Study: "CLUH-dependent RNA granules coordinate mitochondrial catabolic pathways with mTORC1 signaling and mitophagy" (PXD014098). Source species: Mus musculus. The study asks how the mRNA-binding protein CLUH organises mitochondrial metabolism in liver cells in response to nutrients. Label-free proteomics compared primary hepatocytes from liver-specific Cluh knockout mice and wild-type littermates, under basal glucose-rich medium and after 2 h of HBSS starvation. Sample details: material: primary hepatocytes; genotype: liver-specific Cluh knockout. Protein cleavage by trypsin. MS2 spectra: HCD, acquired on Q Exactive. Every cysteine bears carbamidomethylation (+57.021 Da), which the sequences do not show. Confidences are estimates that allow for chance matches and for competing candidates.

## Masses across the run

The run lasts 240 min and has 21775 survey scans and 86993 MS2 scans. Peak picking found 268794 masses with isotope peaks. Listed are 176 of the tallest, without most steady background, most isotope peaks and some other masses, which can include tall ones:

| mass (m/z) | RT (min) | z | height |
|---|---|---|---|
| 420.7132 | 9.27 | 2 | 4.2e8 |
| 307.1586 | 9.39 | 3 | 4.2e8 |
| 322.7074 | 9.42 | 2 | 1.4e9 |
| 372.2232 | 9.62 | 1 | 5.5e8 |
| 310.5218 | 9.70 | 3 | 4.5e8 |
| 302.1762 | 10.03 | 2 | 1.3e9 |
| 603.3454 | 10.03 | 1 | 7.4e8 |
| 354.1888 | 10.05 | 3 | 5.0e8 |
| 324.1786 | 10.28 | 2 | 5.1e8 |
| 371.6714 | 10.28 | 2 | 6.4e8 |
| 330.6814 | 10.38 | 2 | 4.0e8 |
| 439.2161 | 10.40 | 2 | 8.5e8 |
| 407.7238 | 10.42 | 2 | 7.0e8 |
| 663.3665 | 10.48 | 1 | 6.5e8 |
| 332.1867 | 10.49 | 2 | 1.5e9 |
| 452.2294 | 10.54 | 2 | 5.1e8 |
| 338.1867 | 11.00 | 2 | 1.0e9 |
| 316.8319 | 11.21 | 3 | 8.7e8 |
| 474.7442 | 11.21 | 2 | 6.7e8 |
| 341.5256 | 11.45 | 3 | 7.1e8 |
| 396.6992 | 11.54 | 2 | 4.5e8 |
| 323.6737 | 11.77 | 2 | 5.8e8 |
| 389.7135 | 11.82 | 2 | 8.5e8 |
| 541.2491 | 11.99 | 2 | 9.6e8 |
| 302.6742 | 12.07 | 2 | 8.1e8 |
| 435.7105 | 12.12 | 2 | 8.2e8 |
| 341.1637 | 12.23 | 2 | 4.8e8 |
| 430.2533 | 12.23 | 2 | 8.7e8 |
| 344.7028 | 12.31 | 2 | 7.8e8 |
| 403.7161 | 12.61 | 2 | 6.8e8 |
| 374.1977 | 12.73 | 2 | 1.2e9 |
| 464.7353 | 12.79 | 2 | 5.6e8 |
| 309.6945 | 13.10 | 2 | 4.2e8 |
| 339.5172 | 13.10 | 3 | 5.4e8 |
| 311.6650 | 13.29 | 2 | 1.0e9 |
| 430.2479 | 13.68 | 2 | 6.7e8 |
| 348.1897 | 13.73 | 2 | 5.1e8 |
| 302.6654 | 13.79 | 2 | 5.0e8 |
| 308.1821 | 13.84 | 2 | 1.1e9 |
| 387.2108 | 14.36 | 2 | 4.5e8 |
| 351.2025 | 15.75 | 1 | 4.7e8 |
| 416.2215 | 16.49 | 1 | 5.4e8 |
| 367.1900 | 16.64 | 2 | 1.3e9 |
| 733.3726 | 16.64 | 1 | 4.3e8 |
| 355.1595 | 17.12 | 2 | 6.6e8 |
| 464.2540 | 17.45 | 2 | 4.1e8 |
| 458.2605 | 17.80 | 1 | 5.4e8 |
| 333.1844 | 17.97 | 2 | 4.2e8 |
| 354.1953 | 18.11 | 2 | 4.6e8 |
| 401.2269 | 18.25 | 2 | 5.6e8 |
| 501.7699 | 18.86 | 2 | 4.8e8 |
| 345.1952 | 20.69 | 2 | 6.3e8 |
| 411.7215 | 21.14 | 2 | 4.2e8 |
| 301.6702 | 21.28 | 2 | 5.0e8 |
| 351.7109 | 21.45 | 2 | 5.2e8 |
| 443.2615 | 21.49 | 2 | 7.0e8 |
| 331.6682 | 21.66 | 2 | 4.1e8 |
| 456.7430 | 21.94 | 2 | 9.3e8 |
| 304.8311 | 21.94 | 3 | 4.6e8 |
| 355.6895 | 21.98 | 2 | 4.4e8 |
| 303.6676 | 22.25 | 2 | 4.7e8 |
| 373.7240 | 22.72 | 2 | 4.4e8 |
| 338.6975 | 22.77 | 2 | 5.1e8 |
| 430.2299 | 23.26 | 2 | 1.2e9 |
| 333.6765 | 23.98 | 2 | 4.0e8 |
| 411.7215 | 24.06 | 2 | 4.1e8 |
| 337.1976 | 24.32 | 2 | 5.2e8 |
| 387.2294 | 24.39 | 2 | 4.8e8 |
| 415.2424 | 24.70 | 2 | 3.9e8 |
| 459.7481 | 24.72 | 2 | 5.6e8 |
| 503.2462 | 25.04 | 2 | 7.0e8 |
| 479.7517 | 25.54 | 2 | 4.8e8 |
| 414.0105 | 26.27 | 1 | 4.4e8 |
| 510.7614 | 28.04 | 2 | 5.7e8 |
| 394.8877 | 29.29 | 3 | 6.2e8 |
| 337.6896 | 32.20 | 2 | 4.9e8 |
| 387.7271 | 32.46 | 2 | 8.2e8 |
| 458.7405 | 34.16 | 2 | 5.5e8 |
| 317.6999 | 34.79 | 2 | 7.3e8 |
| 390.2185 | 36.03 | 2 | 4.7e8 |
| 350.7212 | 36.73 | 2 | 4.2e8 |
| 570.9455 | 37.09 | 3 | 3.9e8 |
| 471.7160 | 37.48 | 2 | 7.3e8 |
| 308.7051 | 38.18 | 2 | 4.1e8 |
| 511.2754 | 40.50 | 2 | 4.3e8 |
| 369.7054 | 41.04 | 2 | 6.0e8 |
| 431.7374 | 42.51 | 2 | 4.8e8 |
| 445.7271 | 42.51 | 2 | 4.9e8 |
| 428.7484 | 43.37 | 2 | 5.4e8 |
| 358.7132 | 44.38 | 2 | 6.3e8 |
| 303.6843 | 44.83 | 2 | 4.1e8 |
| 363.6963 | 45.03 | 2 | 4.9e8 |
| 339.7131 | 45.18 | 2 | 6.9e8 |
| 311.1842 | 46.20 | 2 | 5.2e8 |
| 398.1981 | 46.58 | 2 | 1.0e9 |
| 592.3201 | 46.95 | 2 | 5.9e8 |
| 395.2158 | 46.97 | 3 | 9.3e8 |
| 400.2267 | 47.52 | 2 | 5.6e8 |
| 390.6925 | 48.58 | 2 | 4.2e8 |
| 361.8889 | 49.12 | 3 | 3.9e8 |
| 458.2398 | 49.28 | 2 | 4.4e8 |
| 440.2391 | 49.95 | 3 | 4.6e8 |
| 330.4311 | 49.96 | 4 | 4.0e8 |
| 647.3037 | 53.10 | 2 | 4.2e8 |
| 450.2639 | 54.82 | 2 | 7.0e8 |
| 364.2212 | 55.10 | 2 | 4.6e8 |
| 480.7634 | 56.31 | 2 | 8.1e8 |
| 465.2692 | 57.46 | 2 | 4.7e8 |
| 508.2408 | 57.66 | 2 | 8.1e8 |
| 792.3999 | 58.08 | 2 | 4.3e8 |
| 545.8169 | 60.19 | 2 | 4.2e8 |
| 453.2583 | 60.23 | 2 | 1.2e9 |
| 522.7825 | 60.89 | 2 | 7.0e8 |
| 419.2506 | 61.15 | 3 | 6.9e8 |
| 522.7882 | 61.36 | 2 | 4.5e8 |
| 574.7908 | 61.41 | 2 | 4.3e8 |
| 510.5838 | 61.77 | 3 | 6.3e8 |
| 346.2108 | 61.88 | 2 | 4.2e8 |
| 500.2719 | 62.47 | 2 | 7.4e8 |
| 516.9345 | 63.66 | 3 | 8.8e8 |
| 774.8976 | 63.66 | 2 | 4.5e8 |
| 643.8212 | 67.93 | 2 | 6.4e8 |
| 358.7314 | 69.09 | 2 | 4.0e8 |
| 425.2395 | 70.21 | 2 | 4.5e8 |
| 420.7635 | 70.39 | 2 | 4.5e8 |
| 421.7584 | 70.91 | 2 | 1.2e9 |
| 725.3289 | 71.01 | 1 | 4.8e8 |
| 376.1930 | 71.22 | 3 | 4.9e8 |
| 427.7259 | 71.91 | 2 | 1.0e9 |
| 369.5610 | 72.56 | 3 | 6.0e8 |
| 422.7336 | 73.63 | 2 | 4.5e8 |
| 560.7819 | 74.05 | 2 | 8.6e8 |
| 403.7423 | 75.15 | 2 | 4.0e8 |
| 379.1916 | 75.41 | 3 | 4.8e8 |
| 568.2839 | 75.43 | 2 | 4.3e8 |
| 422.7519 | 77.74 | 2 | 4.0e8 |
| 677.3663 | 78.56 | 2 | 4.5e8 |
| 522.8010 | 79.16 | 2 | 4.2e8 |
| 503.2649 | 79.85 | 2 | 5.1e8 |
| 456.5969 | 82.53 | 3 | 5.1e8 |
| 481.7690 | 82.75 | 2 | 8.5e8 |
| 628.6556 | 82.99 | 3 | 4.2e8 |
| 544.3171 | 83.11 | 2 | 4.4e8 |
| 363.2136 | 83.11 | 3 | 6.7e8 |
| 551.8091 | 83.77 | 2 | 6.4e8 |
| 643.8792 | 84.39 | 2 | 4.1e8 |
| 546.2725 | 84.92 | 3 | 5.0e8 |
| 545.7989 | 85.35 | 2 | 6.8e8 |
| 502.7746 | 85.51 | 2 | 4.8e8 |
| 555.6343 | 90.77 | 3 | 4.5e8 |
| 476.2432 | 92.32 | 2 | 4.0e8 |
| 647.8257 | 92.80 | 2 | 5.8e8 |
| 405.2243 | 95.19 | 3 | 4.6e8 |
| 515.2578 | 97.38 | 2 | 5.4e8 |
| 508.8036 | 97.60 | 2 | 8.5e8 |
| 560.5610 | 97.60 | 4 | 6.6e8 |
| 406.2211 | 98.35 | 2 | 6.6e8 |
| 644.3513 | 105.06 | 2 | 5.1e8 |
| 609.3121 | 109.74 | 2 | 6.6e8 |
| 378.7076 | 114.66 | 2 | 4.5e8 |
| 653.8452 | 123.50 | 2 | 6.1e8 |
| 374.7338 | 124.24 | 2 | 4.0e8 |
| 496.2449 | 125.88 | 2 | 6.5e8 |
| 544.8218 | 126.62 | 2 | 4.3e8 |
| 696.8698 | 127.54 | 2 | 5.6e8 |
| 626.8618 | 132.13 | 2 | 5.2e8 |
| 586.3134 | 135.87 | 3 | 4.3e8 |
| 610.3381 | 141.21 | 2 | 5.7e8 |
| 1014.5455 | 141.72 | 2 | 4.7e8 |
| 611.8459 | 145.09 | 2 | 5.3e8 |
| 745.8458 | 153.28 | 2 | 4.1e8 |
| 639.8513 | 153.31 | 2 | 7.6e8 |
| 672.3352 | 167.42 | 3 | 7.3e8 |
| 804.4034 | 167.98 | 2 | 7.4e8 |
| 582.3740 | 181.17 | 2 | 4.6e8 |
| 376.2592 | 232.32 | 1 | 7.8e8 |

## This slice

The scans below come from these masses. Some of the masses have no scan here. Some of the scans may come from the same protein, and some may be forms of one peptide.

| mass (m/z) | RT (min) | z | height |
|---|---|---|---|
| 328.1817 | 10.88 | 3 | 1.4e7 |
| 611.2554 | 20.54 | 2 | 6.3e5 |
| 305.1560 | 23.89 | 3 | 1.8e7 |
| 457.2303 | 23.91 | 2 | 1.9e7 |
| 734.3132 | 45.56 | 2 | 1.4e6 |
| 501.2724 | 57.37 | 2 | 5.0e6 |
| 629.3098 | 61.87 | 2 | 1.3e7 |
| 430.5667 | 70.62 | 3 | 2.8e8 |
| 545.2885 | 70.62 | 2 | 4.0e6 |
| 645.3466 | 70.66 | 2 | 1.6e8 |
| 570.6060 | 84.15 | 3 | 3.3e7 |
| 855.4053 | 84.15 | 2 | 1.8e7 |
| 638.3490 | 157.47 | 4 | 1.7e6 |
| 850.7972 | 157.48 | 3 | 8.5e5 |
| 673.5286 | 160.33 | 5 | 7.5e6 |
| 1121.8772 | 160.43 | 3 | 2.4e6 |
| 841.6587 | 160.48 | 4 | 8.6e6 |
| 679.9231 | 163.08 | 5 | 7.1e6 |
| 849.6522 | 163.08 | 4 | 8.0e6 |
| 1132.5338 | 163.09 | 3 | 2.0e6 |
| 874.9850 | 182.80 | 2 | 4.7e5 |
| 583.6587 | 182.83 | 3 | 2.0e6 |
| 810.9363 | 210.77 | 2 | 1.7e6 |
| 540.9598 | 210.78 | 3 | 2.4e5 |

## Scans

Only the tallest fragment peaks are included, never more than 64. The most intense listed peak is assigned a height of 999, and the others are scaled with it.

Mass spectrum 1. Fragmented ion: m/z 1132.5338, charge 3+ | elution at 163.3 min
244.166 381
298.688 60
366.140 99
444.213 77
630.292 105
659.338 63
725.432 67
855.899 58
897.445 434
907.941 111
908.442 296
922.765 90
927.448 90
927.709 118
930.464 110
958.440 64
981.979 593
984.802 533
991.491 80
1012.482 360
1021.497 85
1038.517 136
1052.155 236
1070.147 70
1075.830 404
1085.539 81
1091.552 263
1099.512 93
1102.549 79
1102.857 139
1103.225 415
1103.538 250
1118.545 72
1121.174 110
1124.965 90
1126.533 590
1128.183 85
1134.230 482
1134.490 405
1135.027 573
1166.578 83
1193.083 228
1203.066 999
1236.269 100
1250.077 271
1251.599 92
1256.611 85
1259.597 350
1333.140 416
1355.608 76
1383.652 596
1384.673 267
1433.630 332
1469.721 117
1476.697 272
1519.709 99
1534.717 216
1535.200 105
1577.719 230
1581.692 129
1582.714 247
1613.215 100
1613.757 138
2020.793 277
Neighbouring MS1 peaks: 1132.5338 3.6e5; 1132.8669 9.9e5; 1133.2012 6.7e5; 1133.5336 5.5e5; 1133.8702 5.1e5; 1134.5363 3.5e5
Proposed sequence: none found

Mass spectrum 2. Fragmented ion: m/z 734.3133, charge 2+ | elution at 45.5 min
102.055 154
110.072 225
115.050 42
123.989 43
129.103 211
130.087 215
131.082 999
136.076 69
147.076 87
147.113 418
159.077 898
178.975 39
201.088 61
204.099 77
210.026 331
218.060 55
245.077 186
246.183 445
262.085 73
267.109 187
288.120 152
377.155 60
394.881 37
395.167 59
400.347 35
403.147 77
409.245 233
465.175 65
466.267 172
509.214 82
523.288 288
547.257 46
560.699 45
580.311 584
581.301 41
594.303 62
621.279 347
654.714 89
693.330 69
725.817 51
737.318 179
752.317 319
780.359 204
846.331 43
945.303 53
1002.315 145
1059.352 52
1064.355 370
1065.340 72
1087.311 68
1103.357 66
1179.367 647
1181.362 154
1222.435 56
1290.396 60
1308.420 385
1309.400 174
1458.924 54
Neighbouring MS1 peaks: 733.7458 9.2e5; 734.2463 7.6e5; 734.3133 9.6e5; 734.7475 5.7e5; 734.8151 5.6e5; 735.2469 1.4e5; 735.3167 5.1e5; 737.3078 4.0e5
Proposed sequence: no confident match

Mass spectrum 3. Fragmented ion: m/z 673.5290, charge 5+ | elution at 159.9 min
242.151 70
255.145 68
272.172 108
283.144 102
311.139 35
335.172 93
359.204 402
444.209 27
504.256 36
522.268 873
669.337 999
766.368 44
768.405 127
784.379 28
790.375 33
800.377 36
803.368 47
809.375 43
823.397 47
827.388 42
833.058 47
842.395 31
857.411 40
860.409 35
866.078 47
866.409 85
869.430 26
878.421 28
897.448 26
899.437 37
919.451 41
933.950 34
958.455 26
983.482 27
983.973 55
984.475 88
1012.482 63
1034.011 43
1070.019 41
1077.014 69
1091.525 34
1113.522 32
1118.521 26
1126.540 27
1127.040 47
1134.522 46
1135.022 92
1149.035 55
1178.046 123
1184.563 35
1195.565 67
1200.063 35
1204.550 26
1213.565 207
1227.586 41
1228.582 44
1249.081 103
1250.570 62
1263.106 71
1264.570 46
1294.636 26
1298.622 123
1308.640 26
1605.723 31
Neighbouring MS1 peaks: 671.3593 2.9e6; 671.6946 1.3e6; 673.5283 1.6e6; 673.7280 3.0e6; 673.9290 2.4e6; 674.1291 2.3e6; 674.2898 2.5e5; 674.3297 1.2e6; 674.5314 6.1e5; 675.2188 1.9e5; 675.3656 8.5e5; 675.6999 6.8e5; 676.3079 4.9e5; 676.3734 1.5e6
Proposed sequence: VAASDWTFLHCLPRKPEEVDDEVFYSPR (confidence 90%)
From: Ornithine transcarbamylase, mitochondrial (Otc, P11725)
Fragment matches:
y2 272.172
y3 359.204
y4 522.268
y5 669.337
y5++ 335.172
y6 768.405
y7 897.448
y8 1012.482
b3 242.151
b5 444.209
b22++ 1298.622
b22+++ 866.078
y2-NH3 255.145
y4-H2O 504.256
y21-NH3++ 1308.640
int(FY-CO) 283.144
int(FY) 311.139
b22+++ 13C 866.409

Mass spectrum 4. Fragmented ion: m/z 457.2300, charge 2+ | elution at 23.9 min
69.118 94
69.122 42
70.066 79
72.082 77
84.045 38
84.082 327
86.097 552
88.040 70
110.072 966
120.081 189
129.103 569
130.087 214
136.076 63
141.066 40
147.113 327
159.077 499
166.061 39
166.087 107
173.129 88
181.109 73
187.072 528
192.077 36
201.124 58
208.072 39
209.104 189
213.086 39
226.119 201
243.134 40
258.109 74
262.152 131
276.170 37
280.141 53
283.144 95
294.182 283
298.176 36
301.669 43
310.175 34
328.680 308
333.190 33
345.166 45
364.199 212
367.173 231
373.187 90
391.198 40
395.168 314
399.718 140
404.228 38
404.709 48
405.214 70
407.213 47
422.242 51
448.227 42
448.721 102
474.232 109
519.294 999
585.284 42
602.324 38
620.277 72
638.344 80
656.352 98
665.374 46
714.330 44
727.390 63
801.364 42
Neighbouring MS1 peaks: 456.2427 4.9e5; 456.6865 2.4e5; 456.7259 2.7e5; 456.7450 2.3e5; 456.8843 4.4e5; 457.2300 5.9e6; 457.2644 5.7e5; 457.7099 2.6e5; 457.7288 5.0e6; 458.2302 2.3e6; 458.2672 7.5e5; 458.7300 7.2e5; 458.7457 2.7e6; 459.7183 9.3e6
Proposed sequence: DAAHPQFK (confidence 99%)
From: Isochorismatase domain-containing protein 2B (Isoc2b, Q9DCC7)
Fragment matches:
y1 147.113
y2 294.182
y3 422.242
y4 519.294
y5 656.352
y5++ 328.680
y6 727.390
y6++ 364.199
y7++ 399.718
b2 187.072
b3 258.109
b4 395.168
b6 620.277
y1-H2O 129.103
y1-NH3 130.087
y2-H2O 276.170
y3-H2O 404.228
y3-NH3 405.214
a1 88.040
a2 159.077
a4 367.173
prec-H2O++ 448.227
prec-NH3++ 448.721
int(AH-CO) 181.109
int(AH) 209.104
int(PQ) 226.119
int(AAH) 280.141
int(PQF) 373.187
imm. P 70.066
imm. Q-NH3 84.045
imm. K-NH3 84.082
imm. H 110.072
imm. F 120.081

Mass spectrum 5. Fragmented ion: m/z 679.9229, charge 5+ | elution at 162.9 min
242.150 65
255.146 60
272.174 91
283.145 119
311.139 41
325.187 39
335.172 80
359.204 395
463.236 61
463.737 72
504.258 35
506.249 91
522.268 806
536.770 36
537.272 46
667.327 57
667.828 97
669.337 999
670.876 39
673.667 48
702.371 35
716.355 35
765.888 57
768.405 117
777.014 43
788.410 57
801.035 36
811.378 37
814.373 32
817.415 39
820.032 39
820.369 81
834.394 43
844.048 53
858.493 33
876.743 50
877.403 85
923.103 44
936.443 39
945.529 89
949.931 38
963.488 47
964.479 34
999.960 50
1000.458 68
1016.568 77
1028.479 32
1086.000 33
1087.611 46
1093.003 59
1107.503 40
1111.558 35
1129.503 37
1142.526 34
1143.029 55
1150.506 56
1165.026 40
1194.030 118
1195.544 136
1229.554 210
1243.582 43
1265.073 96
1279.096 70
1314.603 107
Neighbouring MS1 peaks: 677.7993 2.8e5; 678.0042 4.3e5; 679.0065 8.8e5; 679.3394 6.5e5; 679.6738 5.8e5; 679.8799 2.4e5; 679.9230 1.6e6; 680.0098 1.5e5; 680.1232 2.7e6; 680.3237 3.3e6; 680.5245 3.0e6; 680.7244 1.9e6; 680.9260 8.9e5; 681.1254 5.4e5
Proposed sequence: VAASDW(+31.99)TFLHCLPRKPEEVDDEVFYSPR (confidence 30%)
From: Ornithine transcarbamylase, mitochondrial (Otc, P11725), if the peptide is right
Fragment matches:
y2 272.174
y3 359.204
y4 522.268
y5 669.337
y5++ 335.172
y6 768.405
b3 242.150
b22++ 1314.603
b22+++ 876.743
y2-NH3 255.146
y4-H2O 504.258
b10-H2O 1142.526
int(FY-CO) 283.145
int(FY) 311.139

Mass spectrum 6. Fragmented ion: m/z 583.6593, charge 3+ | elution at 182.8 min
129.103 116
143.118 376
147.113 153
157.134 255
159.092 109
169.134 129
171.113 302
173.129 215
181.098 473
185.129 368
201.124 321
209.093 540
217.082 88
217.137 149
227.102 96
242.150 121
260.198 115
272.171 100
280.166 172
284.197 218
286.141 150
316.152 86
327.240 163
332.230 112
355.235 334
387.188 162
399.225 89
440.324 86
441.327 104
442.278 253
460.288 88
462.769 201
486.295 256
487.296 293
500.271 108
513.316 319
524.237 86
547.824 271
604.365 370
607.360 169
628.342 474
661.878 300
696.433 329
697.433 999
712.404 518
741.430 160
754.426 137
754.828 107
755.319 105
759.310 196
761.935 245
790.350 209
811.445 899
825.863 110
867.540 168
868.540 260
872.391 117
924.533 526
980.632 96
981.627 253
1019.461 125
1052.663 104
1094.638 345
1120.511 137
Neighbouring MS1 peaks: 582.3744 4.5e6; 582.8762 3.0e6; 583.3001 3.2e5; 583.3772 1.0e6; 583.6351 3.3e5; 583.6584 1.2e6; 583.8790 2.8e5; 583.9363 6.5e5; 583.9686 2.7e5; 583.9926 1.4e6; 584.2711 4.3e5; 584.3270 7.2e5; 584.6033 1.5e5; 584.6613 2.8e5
Proposed sequence: EPVTDIGLLGFFQGKK (confidence 99%)
From: Isochorismatase domain-containing protein 2B (Isoc2b, Q9DCC7)
Fragment matches:
y1 147.113
y3 332.230
y4 460.288
y5 607.360
y6 754.426
y7 811.445
y8 924.533
y8++ 462.769
y10 1094.638
y10++ 547.824
y11++ 604.365
y12++ 661.878
y13++ 712.404
y14++ 761.935
b2 227.102
y1-H2O 129.103
y4-H2O 442.278
b2-H2O 209.093
b5-H2O 524.237
int(IGL) 284.197
int(DIG) 286.141
int(VTD) 316.152
int(TDIG) 387.188
int(DIGL) 399.225

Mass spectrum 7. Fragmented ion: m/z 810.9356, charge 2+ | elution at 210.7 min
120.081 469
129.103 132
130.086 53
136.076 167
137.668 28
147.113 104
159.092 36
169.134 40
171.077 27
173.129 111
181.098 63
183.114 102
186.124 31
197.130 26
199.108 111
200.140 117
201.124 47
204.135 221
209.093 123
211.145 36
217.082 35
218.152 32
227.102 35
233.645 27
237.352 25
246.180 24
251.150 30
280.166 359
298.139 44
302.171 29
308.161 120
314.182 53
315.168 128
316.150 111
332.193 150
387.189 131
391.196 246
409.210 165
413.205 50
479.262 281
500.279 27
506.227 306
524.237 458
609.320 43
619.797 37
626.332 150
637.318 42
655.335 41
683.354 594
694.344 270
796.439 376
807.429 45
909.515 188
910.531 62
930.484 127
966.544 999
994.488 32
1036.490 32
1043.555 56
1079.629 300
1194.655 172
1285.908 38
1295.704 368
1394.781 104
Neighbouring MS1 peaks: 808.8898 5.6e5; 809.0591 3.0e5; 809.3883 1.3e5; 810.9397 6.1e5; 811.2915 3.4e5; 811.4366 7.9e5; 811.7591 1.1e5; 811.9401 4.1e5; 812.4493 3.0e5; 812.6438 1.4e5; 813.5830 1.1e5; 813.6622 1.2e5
Relative to scan 6, the neutral mass is about 128.10 Da lighter. Shared peaks include scan 6's b2 and y1. Moved by the same mass: scan 6's y3 to 204.135 (y2 here), y4 to 332.193 (y3 here), y5 to 479.262 (y4 here), y6 to 626.332 (y5 here), y7 to 683.354 (y6 here).
Proposed sequence: EPVTDIGLLGFFQGK (confidence 99%)
From: Isochorismatase domain-containing protein 2B (Isoc2b, Q9DCC7)
Fragment matches:
y1 147.113
y2 204.135
y3 332.193
y4 479.262
y5 626.332
y6 683.354
y7 796.439
y8 909.515
y9 966.544
y10 1079.629
y11 1194.655
y12 1295.704
y13 1394.781
b2 227.102
b6 655.335
y1-H2O 129.103
y1-NH3 130.086
y2-H2O 186.124
y3-H2O 314.182
y3-NH3 315.168
b2-H2O 209.093
b3-H2O 308.161
b4-H2O 409.210
b5-H2O 524.237
b6-H2O 637.318
b7-H2O 694.344
b8-H2O 807.429
a2 199.108
int(PV-CO) 169.134
int(VT-CO) 173.129
int(VT-H2O) 183.114
int(PV) 197.130
int(VT) 201.124
int(TD) 217.082
int(VTD-H2O) 298.139
int(VTD) 316.150
int(TDIG) 387.189
int(PVTD) 413.205
imm. F 120.081

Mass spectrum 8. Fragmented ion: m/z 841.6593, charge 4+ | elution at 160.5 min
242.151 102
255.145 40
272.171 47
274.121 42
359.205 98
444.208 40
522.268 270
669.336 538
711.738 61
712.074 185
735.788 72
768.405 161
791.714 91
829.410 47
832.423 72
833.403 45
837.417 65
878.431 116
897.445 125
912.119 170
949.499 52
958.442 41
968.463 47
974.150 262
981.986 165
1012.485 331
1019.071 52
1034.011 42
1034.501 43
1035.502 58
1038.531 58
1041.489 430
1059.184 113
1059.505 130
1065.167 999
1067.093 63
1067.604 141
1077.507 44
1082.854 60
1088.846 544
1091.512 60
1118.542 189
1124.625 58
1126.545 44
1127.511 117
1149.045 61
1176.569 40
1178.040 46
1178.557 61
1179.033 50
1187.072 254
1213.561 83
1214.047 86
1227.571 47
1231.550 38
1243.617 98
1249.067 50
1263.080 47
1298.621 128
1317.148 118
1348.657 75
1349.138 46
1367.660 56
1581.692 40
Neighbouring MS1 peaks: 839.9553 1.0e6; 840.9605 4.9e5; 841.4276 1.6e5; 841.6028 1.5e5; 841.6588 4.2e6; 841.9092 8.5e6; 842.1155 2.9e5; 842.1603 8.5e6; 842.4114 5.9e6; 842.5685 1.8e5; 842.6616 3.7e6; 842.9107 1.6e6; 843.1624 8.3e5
The same neutral mass as scan 3, in a different charge state. Recurring here: that scan's b22++, y2, y3, y4, y5, y6, y7 and y8.
Proposed sequence: VAASDWTFLHCLPRKPEEVDDEVFYSPR (confidence 99%)
From: Ornithine transcarbamylase, mitochondrial (Otc, P11725)
Fragment matches:
y2 272.171
y3 359.205
y4 522.268
y5 669.336
y6 768.405
y7 897.445
y8 1012.485
y9 1127.511
y13 1581.692
y16++ 981.986
y17++ 1038.531
y18++ 1118.542
y19++ 1187.072
y19+++ 791.714
y20++ 1243.617
y20+++ 829.410
y21++ 1317.148
y21+++ 878.431
y22++ 1367.660
y22+++ 912.119
y23+++ 974.150
y25+++ 1041.489
y26+++ 1065.167
y27+++ 1088.846
b3 242.151
b5 444.208
b20++ 1176.569
b22++ 1298.621
y2-NH3 255.145
y19-H2O++ 1178.040
y19-NH3++ 1178.557
prec-NH3++++ 837.417
int(CL) 274.121

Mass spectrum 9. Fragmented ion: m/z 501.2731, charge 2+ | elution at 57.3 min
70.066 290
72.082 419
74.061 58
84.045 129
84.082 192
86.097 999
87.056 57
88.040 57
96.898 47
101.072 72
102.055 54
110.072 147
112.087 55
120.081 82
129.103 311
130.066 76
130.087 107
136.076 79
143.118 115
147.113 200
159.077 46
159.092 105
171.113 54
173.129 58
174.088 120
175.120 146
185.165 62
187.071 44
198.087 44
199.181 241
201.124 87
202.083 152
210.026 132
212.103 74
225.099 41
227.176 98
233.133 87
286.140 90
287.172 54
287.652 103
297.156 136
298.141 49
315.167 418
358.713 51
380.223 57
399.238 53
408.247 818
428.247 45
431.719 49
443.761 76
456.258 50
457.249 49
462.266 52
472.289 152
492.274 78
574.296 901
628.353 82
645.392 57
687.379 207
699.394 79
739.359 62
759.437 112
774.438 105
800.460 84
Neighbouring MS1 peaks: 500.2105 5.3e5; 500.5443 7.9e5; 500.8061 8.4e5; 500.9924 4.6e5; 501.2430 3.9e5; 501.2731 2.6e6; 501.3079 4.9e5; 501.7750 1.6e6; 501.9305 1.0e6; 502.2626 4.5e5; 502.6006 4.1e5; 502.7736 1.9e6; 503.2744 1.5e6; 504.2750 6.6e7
Proposed sequence: NSLLPNSRT (confidence 90%)
From: Isochorismatase domain-containing protein 2B (Isoc2b, Q9DCC7)
Fragment matches:
y5 574.296
y5++ 287.652
y6 687.379
y7 800.460
b2 202.083
b3 315.167
b4 428.247
y1-H2O 102.055
b3-H2O 297.156
b3-NH3 298.141
a1 87.056
a2 174.088
a3 287.172
int(SL-CO) 173.129
int(LL-CO) 199.181
int(SL) 201.124
int(PN) 212.103
int(LL) 227.176
imm. P 70.066
imm. T 74.061
imm. L/I 86.097
imm. R-NH3 112.087

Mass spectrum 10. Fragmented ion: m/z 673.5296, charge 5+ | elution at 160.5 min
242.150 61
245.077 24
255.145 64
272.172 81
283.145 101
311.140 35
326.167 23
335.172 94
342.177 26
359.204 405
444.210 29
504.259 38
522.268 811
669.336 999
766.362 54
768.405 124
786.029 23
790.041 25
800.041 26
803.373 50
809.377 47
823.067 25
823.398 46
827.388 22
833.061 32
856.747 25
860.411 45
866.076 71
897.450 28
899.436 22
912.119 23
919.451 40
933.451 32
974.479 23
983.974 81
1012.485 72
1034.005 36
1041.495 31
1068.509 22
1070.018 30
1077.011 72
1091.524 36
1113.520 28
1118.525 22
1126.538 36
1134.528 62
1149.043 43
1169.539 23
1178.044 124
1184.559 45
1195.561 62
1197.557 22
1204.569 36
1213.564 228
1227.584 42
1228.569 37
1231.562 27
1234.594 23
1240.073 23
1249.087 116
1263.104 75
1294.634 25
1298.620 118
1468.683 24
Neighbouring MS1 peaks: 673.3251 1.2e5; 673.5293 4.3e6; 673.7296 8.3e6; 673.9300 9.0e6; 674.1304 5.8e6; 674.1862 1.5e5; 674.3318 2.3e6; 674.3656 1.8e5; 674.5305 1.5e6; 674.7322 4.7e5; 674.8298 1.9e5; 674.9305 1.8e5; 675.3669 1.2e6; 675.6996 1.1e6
Same precursor as scan 3. Shared peaks include scan 3's b22+++, y2, y3, y4, y5, y5++, y6 and y7.
Proposed sequence: VAASDWTFLHCLPRKPEEVDDEVFYSPR (confidence 90%)
From: Ornithine transcarbamylase, mitochondrial (Otc, P11725)
Fragment matches:
y2 272.172
y3 359.204
y4 522.268
y5 669.336
y5++ 335.172
y6 768.405
y7 897.450
y15++ 933.451
y22+++ 912.119
y25+++ 1041.495
b3 242.150
b5 444.210
b21+++ 823.067
b22++ 1298.620
b22+++ 866.076
y2-NH3 255.145
y3-NH3 342.177
y4-H2O 504.259
y5-H2O++ 326.167
int(DE) 245.077
int(FY-CO) 283.145
int(FY) 311.140
b21+++ 13C 823.398

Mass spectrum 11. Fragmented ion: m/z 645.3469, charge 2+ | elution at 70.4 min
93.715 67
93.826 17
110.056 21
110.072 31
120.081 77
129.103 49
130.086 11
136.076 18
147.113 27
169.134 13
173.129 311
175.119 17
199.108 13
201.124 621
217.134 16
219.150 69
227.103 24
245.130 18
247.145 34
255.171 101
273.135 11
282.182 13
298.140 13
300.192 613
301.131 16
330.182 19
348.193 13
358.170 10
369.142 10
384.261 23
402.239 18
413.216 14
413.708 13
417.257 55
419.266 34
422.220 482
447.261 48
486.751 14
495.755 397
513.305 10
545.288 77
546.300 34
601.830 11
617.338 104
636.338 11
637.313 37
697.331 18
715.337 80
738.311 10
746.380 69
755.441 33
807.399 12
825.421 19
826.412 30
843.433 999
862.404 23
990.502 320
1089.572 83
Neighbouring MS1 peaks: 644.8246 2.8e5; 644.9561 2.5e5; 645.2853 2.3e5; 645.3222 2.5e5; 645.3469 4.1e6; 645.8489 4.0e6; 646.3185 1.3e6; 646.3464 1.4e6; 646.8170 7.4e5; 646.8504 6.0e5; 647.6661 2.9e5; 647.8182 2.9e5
Proposed sequence: SLVFPEAENRK (confidence 99%)
From: Ornithine transcarbamylase, mitochondrial (Otc, P11725)
Fragment matches:
y1 147.113
y3 417.257
y4 546.300
y5 617.338
y6 746.380
y7 843.433
y7++ 422.220
y8 990.502
y8++ 495.755
y9 1089.572
y9++ 545.288
y10++ 601.830
b2 201.124
b3 300.192
b4 447.261
y1-H2O 129.103
y1-NH3 130.086
y7-H2O 825.421
y7-NH3 826.412
y7-H2O++ 413.216
y7-NH3++ 413.708
y8-H2O++ 486.751
b3-H2O 282.182
a2 173.129
a4 419.266
prec-H2O++ 636.338
int(PE-CO) 199.108
int(FP-CO) 217.134
int(VF-CO) 219.150
int(PE) 227.103
int(FP) 245.130
int(VF) 247.145
int(PEA) 298.140
int(PEAENR) 697.331
imm. F 120.081

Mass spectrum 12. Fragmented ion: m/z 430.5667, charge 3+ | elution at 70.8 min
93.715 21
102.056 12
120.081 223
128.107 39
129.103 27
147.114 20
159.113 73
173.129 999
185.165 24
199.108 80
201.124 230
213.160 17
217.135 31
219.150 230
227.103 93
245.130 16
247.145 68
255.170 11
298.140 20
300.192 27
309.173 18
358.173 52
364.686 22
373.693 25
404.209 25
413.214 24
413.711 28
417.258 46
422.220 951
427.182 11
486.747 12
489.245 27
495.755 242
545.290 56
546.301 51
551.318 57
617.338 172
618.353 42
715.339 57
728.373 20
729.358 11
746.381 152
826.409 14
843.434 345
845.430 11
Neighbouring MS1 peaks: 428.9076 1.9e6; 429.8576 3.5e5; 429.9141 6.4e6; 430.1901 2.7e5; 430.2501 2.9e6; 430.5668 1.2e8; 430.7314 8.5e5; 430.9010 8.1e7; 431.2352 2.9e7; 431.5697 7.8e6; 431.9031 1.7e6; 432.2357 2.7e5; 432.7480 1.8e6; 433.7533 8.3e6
The same neutral mass as scan 11, in a different charge state and at about the same time. Recurring here: that scan's y3, y4, y5, y6, y7, y7++, y8++ and y9++.
Proposed sequence: SLVFPEAENRK (confidence 99%)
From: Ornithine transcarbamylase, mitochondrial (Otc, P11725)
Fragment matches:
y1 147.114
y3 417.258
y4 546.301
y5 617.338
y5++ 309.173
y6 746.381
y6++ 373.693
y7 843.434
y7++ 422.220
y8++ 495.755
y9++ 545.290
b2 201.124
b3 300.192
y1-H2O 129.103
y6-H2O 728.373
y6-NH3 729.358
y6-H2O++ 364.686
y7-NH3 826.409
y7-H2O++ 413.214
y7-NH3++ 413.711
y8-H2O++ 486.747
a2 173.129
int(LV-CO) 185.165
int(PE-CO) 199.108
int(LV) 213.160
int(FP-CO) 217.135
int(VF-CO) 219.150
int(PE) 227.103
int(FP) 245.130
int(VF) 247.145
int(PEA) 298.140
int(PEAE) 427.182
imm. E 102.056
imm. F 120.081

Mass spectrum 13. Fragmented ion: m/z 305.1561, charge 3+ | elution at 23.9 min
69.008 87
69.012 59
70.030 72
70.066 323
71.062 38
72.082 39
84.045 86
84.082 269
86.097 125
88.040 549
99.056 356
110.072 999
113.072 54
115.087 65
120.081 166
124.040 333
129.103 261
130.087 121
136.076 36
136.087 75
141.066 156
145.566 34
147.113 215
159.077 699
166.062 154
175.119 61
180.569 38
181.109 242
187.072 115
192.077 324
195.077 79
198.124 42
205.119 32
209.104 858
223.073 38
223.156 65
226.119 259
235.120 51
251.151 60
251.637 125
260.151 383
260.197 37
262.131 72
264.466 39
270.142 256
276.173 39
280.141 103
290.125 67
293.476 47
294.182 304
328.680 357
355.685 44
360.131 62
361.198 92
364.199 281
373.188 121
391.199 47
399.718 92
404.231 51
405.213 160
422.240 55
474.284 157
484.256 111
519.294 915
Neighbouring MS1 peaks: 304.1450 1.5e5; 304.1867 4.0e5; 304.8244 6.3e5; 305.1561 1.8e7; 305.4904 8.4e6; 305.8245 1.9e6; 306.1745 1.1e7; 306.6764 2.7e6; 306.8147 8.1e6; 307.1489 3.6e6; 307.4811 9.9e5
The same neutral mass as scan 4, in a different charge state and at about the same time. Recurring here: scan 4's b2, y1, y2, y3, y4, y5++, y6++ and y7++.
Proposed sequence: DAAHPQFK (confidence 99%)
From: Isochorismatase domain-containing protein 2B (Isoc2b, Q9DCC7)
Fragment matches:
y1 147.113
y2 294.182
y3 422.240
y4 519.294
y4++ 260.151
y5++ 328.680
y6++ 364.199
y7++ 399.718
b2 187.072
y1-H2O 129.103
y1-NH3 130.087
y2-H2O 276.173
y3-H2O 404.231
y3-NH3 405.213
y4-NH3++ 251.637
y6-NH3++ 355.685
a1 88.040
a2 159.077
int(AH-CO) 181.109
int(PQ-CO) 198.124
int(AH) 209.104
int(PQ) 226.119
int(HP) 235.120
int(AAH) 280.141
int(PQF) 373.188
imm. P 70.066
imm. Q-NH3 84.045
imm. K-NH3 84.082
imm. H 110.072
imm. F 120.081

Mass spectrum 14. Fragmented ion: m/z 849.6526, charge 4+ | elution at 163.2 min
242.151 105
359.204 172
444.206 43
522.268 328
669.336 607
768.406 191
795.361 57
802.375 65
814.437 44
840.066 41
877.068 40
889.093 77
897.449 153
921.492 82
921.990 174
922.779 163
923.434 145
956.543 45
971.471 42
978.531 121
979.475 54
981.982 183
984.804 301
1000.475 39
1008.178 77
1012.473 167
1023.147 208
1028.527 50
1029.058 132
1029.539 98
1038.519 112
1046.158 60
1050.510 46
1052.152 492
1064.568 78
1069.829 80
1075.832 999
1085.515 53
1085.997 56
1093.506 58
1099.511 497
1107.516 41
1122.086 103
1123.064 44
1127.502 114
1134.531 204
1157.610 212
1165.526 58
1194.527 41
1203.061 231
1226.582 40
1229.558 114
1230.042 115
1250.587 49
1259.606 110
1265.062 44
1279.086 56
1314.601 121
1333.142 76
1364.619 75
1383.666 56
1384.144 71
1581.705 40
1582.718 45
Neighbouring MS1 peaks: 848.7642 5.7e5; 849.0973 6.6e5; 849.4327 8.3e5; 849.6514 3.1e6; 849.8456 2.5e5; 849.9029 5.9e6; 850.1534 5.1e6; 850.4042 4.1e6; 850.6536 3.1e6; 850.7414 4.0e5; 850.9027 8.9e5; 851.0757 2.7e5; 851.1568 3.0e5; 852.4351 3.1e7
Proposed sequence: no peptide assigned

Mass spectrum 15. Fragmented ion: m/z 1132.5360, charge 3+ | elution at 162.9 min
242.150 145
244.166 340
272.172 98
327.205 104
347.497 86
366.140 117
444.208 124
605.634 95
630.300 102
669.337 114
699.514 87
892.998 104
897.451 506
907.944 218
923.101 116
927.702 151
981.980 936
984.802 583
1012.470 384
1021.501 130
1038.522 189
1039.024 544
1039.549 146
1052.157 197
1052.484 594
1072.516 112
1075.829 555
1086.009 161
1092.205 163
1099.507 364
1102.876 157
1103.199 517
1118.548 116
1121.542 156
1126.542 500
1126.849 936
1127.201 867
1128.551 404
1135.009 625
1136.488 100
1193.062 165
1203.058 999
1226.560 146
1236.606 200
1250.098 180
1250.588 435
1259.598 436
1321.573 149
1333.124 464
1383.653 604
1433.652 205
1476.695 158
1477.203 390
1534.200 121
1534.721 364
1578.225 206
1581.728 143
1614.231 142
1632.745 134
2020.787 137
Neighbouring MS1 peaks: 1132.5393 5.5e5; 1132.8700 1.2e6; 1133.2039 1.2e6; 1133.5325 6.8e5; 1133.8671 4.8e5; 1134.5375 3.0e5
Proposed sequence: not identified

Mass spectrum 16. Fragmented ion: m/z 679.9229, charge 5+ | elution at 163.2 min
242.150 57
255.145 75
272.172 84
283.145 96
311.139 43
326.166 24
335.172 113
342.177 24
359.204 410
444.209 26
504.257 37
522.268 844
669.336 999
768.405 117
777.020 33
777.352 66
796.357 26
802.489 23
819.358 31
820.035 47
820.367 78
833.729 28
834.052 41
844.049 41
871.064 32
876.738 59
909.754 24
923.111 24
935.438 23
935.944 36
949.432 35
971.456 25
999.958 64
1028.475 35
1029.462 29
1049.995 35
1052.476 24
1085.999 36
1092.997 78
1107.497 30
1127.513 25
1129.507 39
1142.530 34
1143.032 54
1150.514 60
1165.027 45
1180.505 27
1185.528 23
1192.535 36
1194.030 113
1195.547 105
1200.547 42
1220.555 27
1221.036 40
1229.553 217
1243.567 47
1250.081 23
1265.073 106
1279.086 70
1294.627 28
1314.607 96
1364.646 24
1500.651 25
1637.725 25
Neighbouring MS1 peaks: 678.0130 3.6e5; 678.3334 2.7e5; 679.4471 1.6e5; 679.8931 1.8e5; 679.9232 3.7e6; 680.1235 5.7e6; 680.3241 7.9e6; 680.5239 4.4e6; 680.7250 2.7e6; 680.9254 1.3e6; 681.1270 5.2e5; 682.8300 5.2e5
Proposed sequence: VAASDW(+31.99)TFLHCLPRKPEEVDDEVFYSPR (confidence 35%)
From: Ornithine transcarbamylase, mitochondrial (Otc, P11725), if the peptide is right
Fragment matches:
y2 272.172
y3 359.204
y4 522.268
y5 669.336
y5++ 335.172
y6 768.405
b3 242.150
b5 444.209
b21++ 1250.081
b21+++ 833.729
b22++ 1314.607
b22+++ 876.738
y2-NH3 255.145
y3-NH3 342.177
y4-H2O 504.257
y5-H2O++ 326.166
b10-H2O 1142.530
int(FY-CO) 283.145
int(FY) 311.139

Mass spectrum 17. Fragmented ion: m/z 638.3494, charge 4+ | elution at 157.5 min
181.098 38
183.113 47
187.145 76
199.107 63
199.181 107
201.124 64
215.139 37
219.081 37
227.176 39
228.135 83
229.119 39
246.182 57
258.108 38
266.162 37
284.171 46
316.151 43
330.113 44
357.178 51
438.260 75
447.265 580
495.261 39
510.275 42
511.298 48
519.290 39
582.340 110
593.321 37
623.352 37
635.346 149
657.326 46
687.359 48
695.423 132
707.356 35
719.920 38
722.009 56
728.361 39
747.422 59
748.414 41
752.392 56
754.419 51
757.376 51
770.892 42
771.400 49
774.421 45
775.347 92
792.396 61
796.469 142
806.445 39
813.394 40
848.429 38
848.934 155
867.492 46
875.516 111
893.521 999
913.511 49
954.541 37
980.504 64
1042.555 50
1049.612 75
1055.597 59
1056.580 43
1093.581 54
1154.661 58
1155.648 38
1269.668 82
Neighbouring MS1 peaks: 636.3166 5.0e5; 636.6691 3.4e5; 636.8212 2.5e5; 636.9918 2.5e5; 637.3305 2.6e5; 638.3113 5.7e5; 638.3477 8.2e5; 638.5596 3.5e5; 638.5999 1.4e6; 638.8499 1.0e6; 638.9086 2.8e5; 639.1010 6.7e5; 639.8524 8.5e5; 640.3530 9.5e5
Proposed sequence: AGVEQLRLSTVDMTGVPTLANLHK (confidence 99%)
From: Phosphatidylglycerophosphatase and protein-tyrosine phosphatase 1 (Ptpmt1, Q66GT5)
Fragment matches:
y2 284.171
y4 511.298
y5 582.340
y6 695.423
y7 796.469
y7+++ 266.162
y8 893.521
y8++ 447.265
y10 1049.612
y14++ 748.414
b3 228.135
b4 357.178
b7 754.419
b9 954.541
b10 1055.597
b11 1154.661
b12 1269.668
b12++ 635.346
y8-H2O 875.516
y8-H2O++ 438.260
b10-H2O++ 519.290
b15-H2O++ 770.892
int(PT-H2O) 181.098
int(LS-H2O) 183.113
int(TL-CO) 187.145
int(PT) 199.107
int(LS) 201.124
int(TL) 215.139
int(VE) 229.119
int(EQ) 258.108
int(TVD) 316.151
b15-H2O++ 13C 771.400

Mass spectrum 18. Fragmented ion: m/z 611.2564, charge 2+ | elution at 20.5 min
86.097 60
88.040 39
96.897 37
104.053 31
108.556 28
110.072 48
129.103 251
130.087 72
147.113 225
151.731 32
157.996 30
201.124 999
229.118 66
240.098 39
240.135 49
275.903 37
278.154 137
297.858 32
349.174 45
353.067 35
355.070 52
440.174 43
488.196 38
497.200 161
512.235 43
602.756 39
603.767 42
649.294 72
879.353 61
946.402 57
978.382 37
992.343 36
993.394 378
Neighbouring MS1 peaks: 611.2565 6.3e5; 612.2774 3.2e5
Proposed sequence: DINDDHYSDK (confidence 99%)
From: Mitochondrial ribonuclease P catalytic subunit (Prorp, Q8JZY4)
Fragment matches:
y1 147.113
y3 349.174
y4 512.235
y5 649.294
y7 879.353
y7++ 440.174
y8 993.394
y8++ 497.200
b2 229.118
y1-H2O 129.103
y1-NH3 130.087
y8-H2O++ 488.196
a1 88.040
a2 201.124
imm. L/I 86.097
imm. H 110.072

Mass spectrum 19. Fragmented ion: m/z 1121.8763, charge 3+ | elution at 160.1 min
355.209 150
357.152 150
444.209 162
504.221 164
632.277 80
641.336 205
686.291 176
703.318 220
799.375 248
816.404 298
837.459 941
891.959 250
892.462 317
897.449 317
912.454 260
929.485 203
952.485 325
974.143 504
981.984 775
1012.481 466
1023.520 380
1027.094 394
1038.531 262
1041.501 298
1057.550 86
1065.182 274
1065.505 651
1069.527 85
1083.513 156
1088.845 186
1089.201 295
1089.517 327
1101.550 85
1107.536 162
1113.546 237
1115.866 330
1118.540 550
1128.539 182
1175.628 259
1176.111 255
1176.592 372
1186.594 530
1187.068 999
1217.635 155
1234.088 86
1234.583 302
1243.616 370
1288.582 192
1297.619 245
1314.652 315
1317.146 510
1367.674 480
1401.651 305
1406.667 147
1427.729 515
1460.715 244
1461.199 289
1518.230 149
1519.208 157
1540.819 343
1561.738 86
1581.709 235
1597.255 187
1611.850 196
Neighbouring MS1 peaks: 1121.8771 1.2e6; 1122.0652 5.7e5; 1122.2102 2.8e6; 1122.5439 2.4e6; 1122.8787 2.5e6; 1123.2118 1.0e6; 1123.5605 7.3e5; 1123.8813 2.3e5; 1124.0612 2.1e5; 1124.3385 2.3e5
The same neutral mass as scan 8, in a different charge state and at about the same time. Shared peaks include that scan's y16++, y17++, y18++, y19++, y20++, y21++, y22++ and y25+++.
Proposed sequence: VAASDWTFLHCLPRKPEEVDDEVFYSPR (confidence 99%)
From: Ornithine transcarbamylase, mitochondrial (Otc, P11725)
Fragment matches:
y7 897.449
y8 1012.481
y13 1581.709
y16++ 981.984
y17++ 1038.531
y18++ 1118.540
y19++ 1187.068
y20++ 1243.616
y21++ 1317.146
y22++ 1367.674
y23++ 1460.715
y24++ 1518.230
y25++ 1561.738
y25+++ 1041.501
y26++ 1597.255
b5 444.209
b10 1128.539
b11 1288.582
b12 1401.651
b15++ 891.959
b18++ 1069.527
b20++ 1176.592
b21++ 1234.088
prec-H2O+++ 1115.866
b15++ 13C 892.462

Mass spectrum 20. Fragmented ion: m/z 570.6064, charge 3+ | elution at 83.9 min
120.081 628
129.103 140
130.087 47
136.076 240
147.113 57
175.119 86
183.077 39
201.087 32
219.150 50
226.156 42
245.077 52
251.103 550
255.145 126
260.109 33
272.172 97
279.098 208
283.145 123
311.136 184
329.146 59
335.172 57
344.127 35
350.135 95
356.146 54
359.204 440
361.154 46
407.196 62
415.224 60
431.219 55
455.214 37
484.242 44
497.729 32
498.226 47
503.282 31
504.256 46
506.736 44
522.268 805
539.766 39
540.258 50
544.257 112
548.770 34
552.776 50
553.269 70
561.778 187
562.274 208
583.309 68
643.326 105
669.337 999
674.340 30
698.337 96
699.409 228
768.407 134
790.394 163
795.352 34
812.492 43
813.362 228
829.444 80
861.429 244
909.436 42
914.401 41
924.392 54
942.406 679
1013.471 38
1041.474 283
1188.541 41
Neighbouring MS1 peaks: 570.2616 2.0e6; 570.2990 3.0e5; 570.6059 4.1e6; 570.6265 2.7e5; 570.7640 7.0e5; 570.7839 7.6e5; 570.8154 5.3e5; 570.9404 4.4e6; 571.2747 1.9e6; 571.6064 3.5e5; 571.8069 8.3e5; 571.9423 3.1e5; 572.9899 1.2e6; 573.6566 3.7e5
Relative to scan 8, this peptide measures about 1653.81 Da lighter. Shared peaks include that scan's y2, y3, y4, y5 and y6.
Proposed sequence: KPEEVDDEVFYSPR (confidence 99%)
From: Ornithine transcarbamylase, mitochondrial (Otc, P11725)
Fragment matches:
y1 175.119
y2 272.172
y3 359.204
y4 522.268
y5 669.337
y5++ 335.172
y6 768.407
y8++ 506.736
b2 226.156
b4 484.242
b5 583.309
b6 698.337
b7 813.362
b8 942.406
b9 1041.474
b10 1188.541
y2-NH3 255.145
y4-H2O 504.256
y8-NH3++ 498.226
b7-H2O 795.352
b8-H2O 924.392
int(DE) 245.077
int(YS) 251.103
int(PEE) 356.146
int(PEEV) 455.214
imm. F 120.081
imm. Y 136.076

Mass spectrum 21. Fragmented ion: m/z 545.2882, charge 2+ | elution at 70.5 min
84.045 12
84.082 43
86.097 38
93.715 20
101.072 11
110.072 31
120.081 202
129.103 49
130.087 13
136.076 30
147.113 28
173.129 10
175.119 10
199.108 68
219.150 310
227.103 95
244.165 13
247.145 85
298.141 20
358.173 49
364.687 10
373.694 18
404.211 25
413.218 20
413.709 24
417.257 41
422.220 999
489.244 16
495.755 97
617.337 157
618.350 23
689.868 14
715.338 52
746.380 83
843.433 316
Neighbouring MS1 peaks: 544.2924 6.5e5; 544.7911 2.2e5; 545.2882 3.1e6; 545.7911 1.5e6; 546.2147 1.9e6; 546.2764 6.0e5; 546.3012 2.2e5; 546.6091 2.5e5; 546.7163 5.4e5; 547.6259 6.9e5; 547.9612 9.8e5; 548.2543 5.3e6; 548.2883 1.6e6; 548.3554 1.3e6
Compared with scan 12, the neutral mass is about 200.12 Da lighter. The two peak together, so the shorter may have broken off the longer in the ion source. The peaks in common include scan 12's y1, y3, y5, y6, y6++, y7, y7++ and y8++.
Proposed sequence: VFPEAENRK (confidence 99%)
From: Ornithine transcarbamylase, mitochondrial (Otc, P11725)
Fragment matches:
y1 147.113
y3 417.257
y5 617.337
y6 746.380
y6++ 373.694
y7 843.433
y7++ 422.220
y8++ 495.755
b2 247.145
y1-H2O 129.103
y1-NH3 130.087
y6-H2O++ 364.687
y7-H2O++ 413.218
y7-NH3++ 413.709
a2 219.150
int(PE-CO) 199.108
int(PE) 227.103
int(PEA) 298.141
imm. E-H2O 84.045
imm. K-NH3 84.082
imm. F 120.081

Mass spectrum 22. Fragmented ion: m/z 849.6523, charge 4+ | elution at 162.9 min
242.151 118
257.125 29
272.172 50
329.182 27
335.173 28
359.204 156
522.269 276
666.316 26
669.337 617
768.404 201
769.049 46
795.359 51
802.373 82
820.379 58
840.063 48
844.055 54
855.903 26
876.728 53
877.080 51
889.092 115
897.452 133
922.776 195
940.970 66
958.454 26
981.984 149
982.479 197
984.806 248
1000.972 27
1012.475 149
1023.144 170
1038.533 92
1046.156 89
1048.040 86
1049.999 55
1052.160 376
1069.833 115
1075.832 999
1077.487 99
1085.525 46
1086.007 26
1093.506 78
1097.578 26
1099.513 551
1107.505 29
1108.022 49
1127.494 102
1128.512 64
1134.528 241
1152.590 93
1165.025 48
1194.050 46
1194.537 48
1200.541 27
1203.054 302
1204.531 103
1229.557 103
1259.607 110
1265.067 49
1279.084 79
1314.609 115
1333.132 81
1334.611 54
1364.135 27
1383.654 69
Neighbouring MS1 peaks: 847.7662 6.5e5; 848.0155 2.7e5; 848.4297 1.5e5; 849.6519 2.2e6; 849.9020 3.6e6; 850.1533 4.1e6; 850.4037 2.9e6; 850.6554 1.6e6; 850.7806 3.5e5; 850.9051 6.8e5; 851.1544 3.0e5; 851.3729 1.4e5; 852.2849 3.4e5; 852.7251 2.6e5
Proposed sequence: unidentified

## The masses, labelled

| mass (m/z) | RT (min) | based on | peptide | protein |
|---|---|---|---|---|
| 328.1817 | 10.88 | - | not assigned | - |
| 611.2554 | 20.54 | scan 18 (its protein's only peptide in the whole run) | DINDDHYSDK | Prorp (rests on one peptide) |
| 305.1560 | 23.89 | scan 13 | DAAHPQFK | Isoc2b |
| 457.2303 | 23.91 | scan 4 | DAAHPQFK | Isoc2b |
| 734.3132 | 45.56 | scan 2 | not assigned | - |
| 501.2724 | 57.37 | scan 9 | NSLLPNSRT | Isoc2b |
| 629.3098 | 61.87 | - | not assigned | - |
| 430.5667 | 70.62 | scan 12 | SLVFPEAENRK | Otc |
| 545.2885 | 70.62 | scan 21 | VFPEAENRK | Otc |
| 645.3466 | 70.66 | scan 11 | SLVFPEAENRK | Otc |
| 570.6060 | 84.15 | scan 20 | KPEEVDDEVFYSPR | Otc |
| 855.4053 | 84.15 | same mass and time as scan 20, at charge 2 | KPEEVDDEVFYSPR | Otc |
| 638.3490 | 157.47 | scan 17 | AGVEQLRLSTVDMTGVPTLANLHK | Ptpmt1 |
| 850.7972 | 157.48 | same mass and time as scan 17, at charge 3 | AGVEQLRLSTVDMTGVPTLANLHK | Ptpmt1 |
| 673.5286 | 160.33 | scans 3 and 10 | VAASDWTFLHCLPRKPEEVDDEVFYSPR | Otc |
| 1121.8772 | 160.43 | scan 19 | VAASDWTFLHCLPRKPEEVDDEVFYSPR | Otc |
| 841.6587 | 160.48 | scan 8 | VAASDWTFLHCLPRKPEEVDDEVFYSPR | Otc |
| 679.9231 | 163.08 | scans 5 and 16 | VAASDW(+31.99)TFLHCLPRKPEEVDDEVFYSPR (only a guess) | Otc, if the peptide is right |
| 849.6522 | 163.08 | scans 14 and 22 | not assigned | - |
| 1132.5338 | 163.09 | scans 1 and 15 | not assigned | - |
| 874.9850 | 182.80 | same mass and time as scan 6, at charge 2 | EPVTDIGLLGFFQGKK | Isoc2b |
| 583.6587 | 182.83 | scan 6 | EPVTDIGLLGFFQGKK | Isoc2b |
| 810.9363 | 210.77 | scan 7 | EPVTDIGLLGFFQGK | Isoc2b |
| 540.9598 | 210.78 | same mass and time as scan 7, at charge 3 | EPVTDIGLLGFFQGK | Isoc2b |

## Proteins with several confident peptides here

- Scans 3, 8, 10, 11, 12, 19, 20 and 21: 4 peptides of Ornithine transcarbamylase, mitochondrial (Otc, P11725). These scans cover residues 293-331 of its 354 residues. Scans 5 and 16 may belong here too.
- Scans 4, 6, 7, 9 and 13: 4 peptides of Isochorismatase domain-containing protein 2B (Isoc2b, Q9DCC7). These scans cover residues 171-178 and 186-210 of its 210 residues.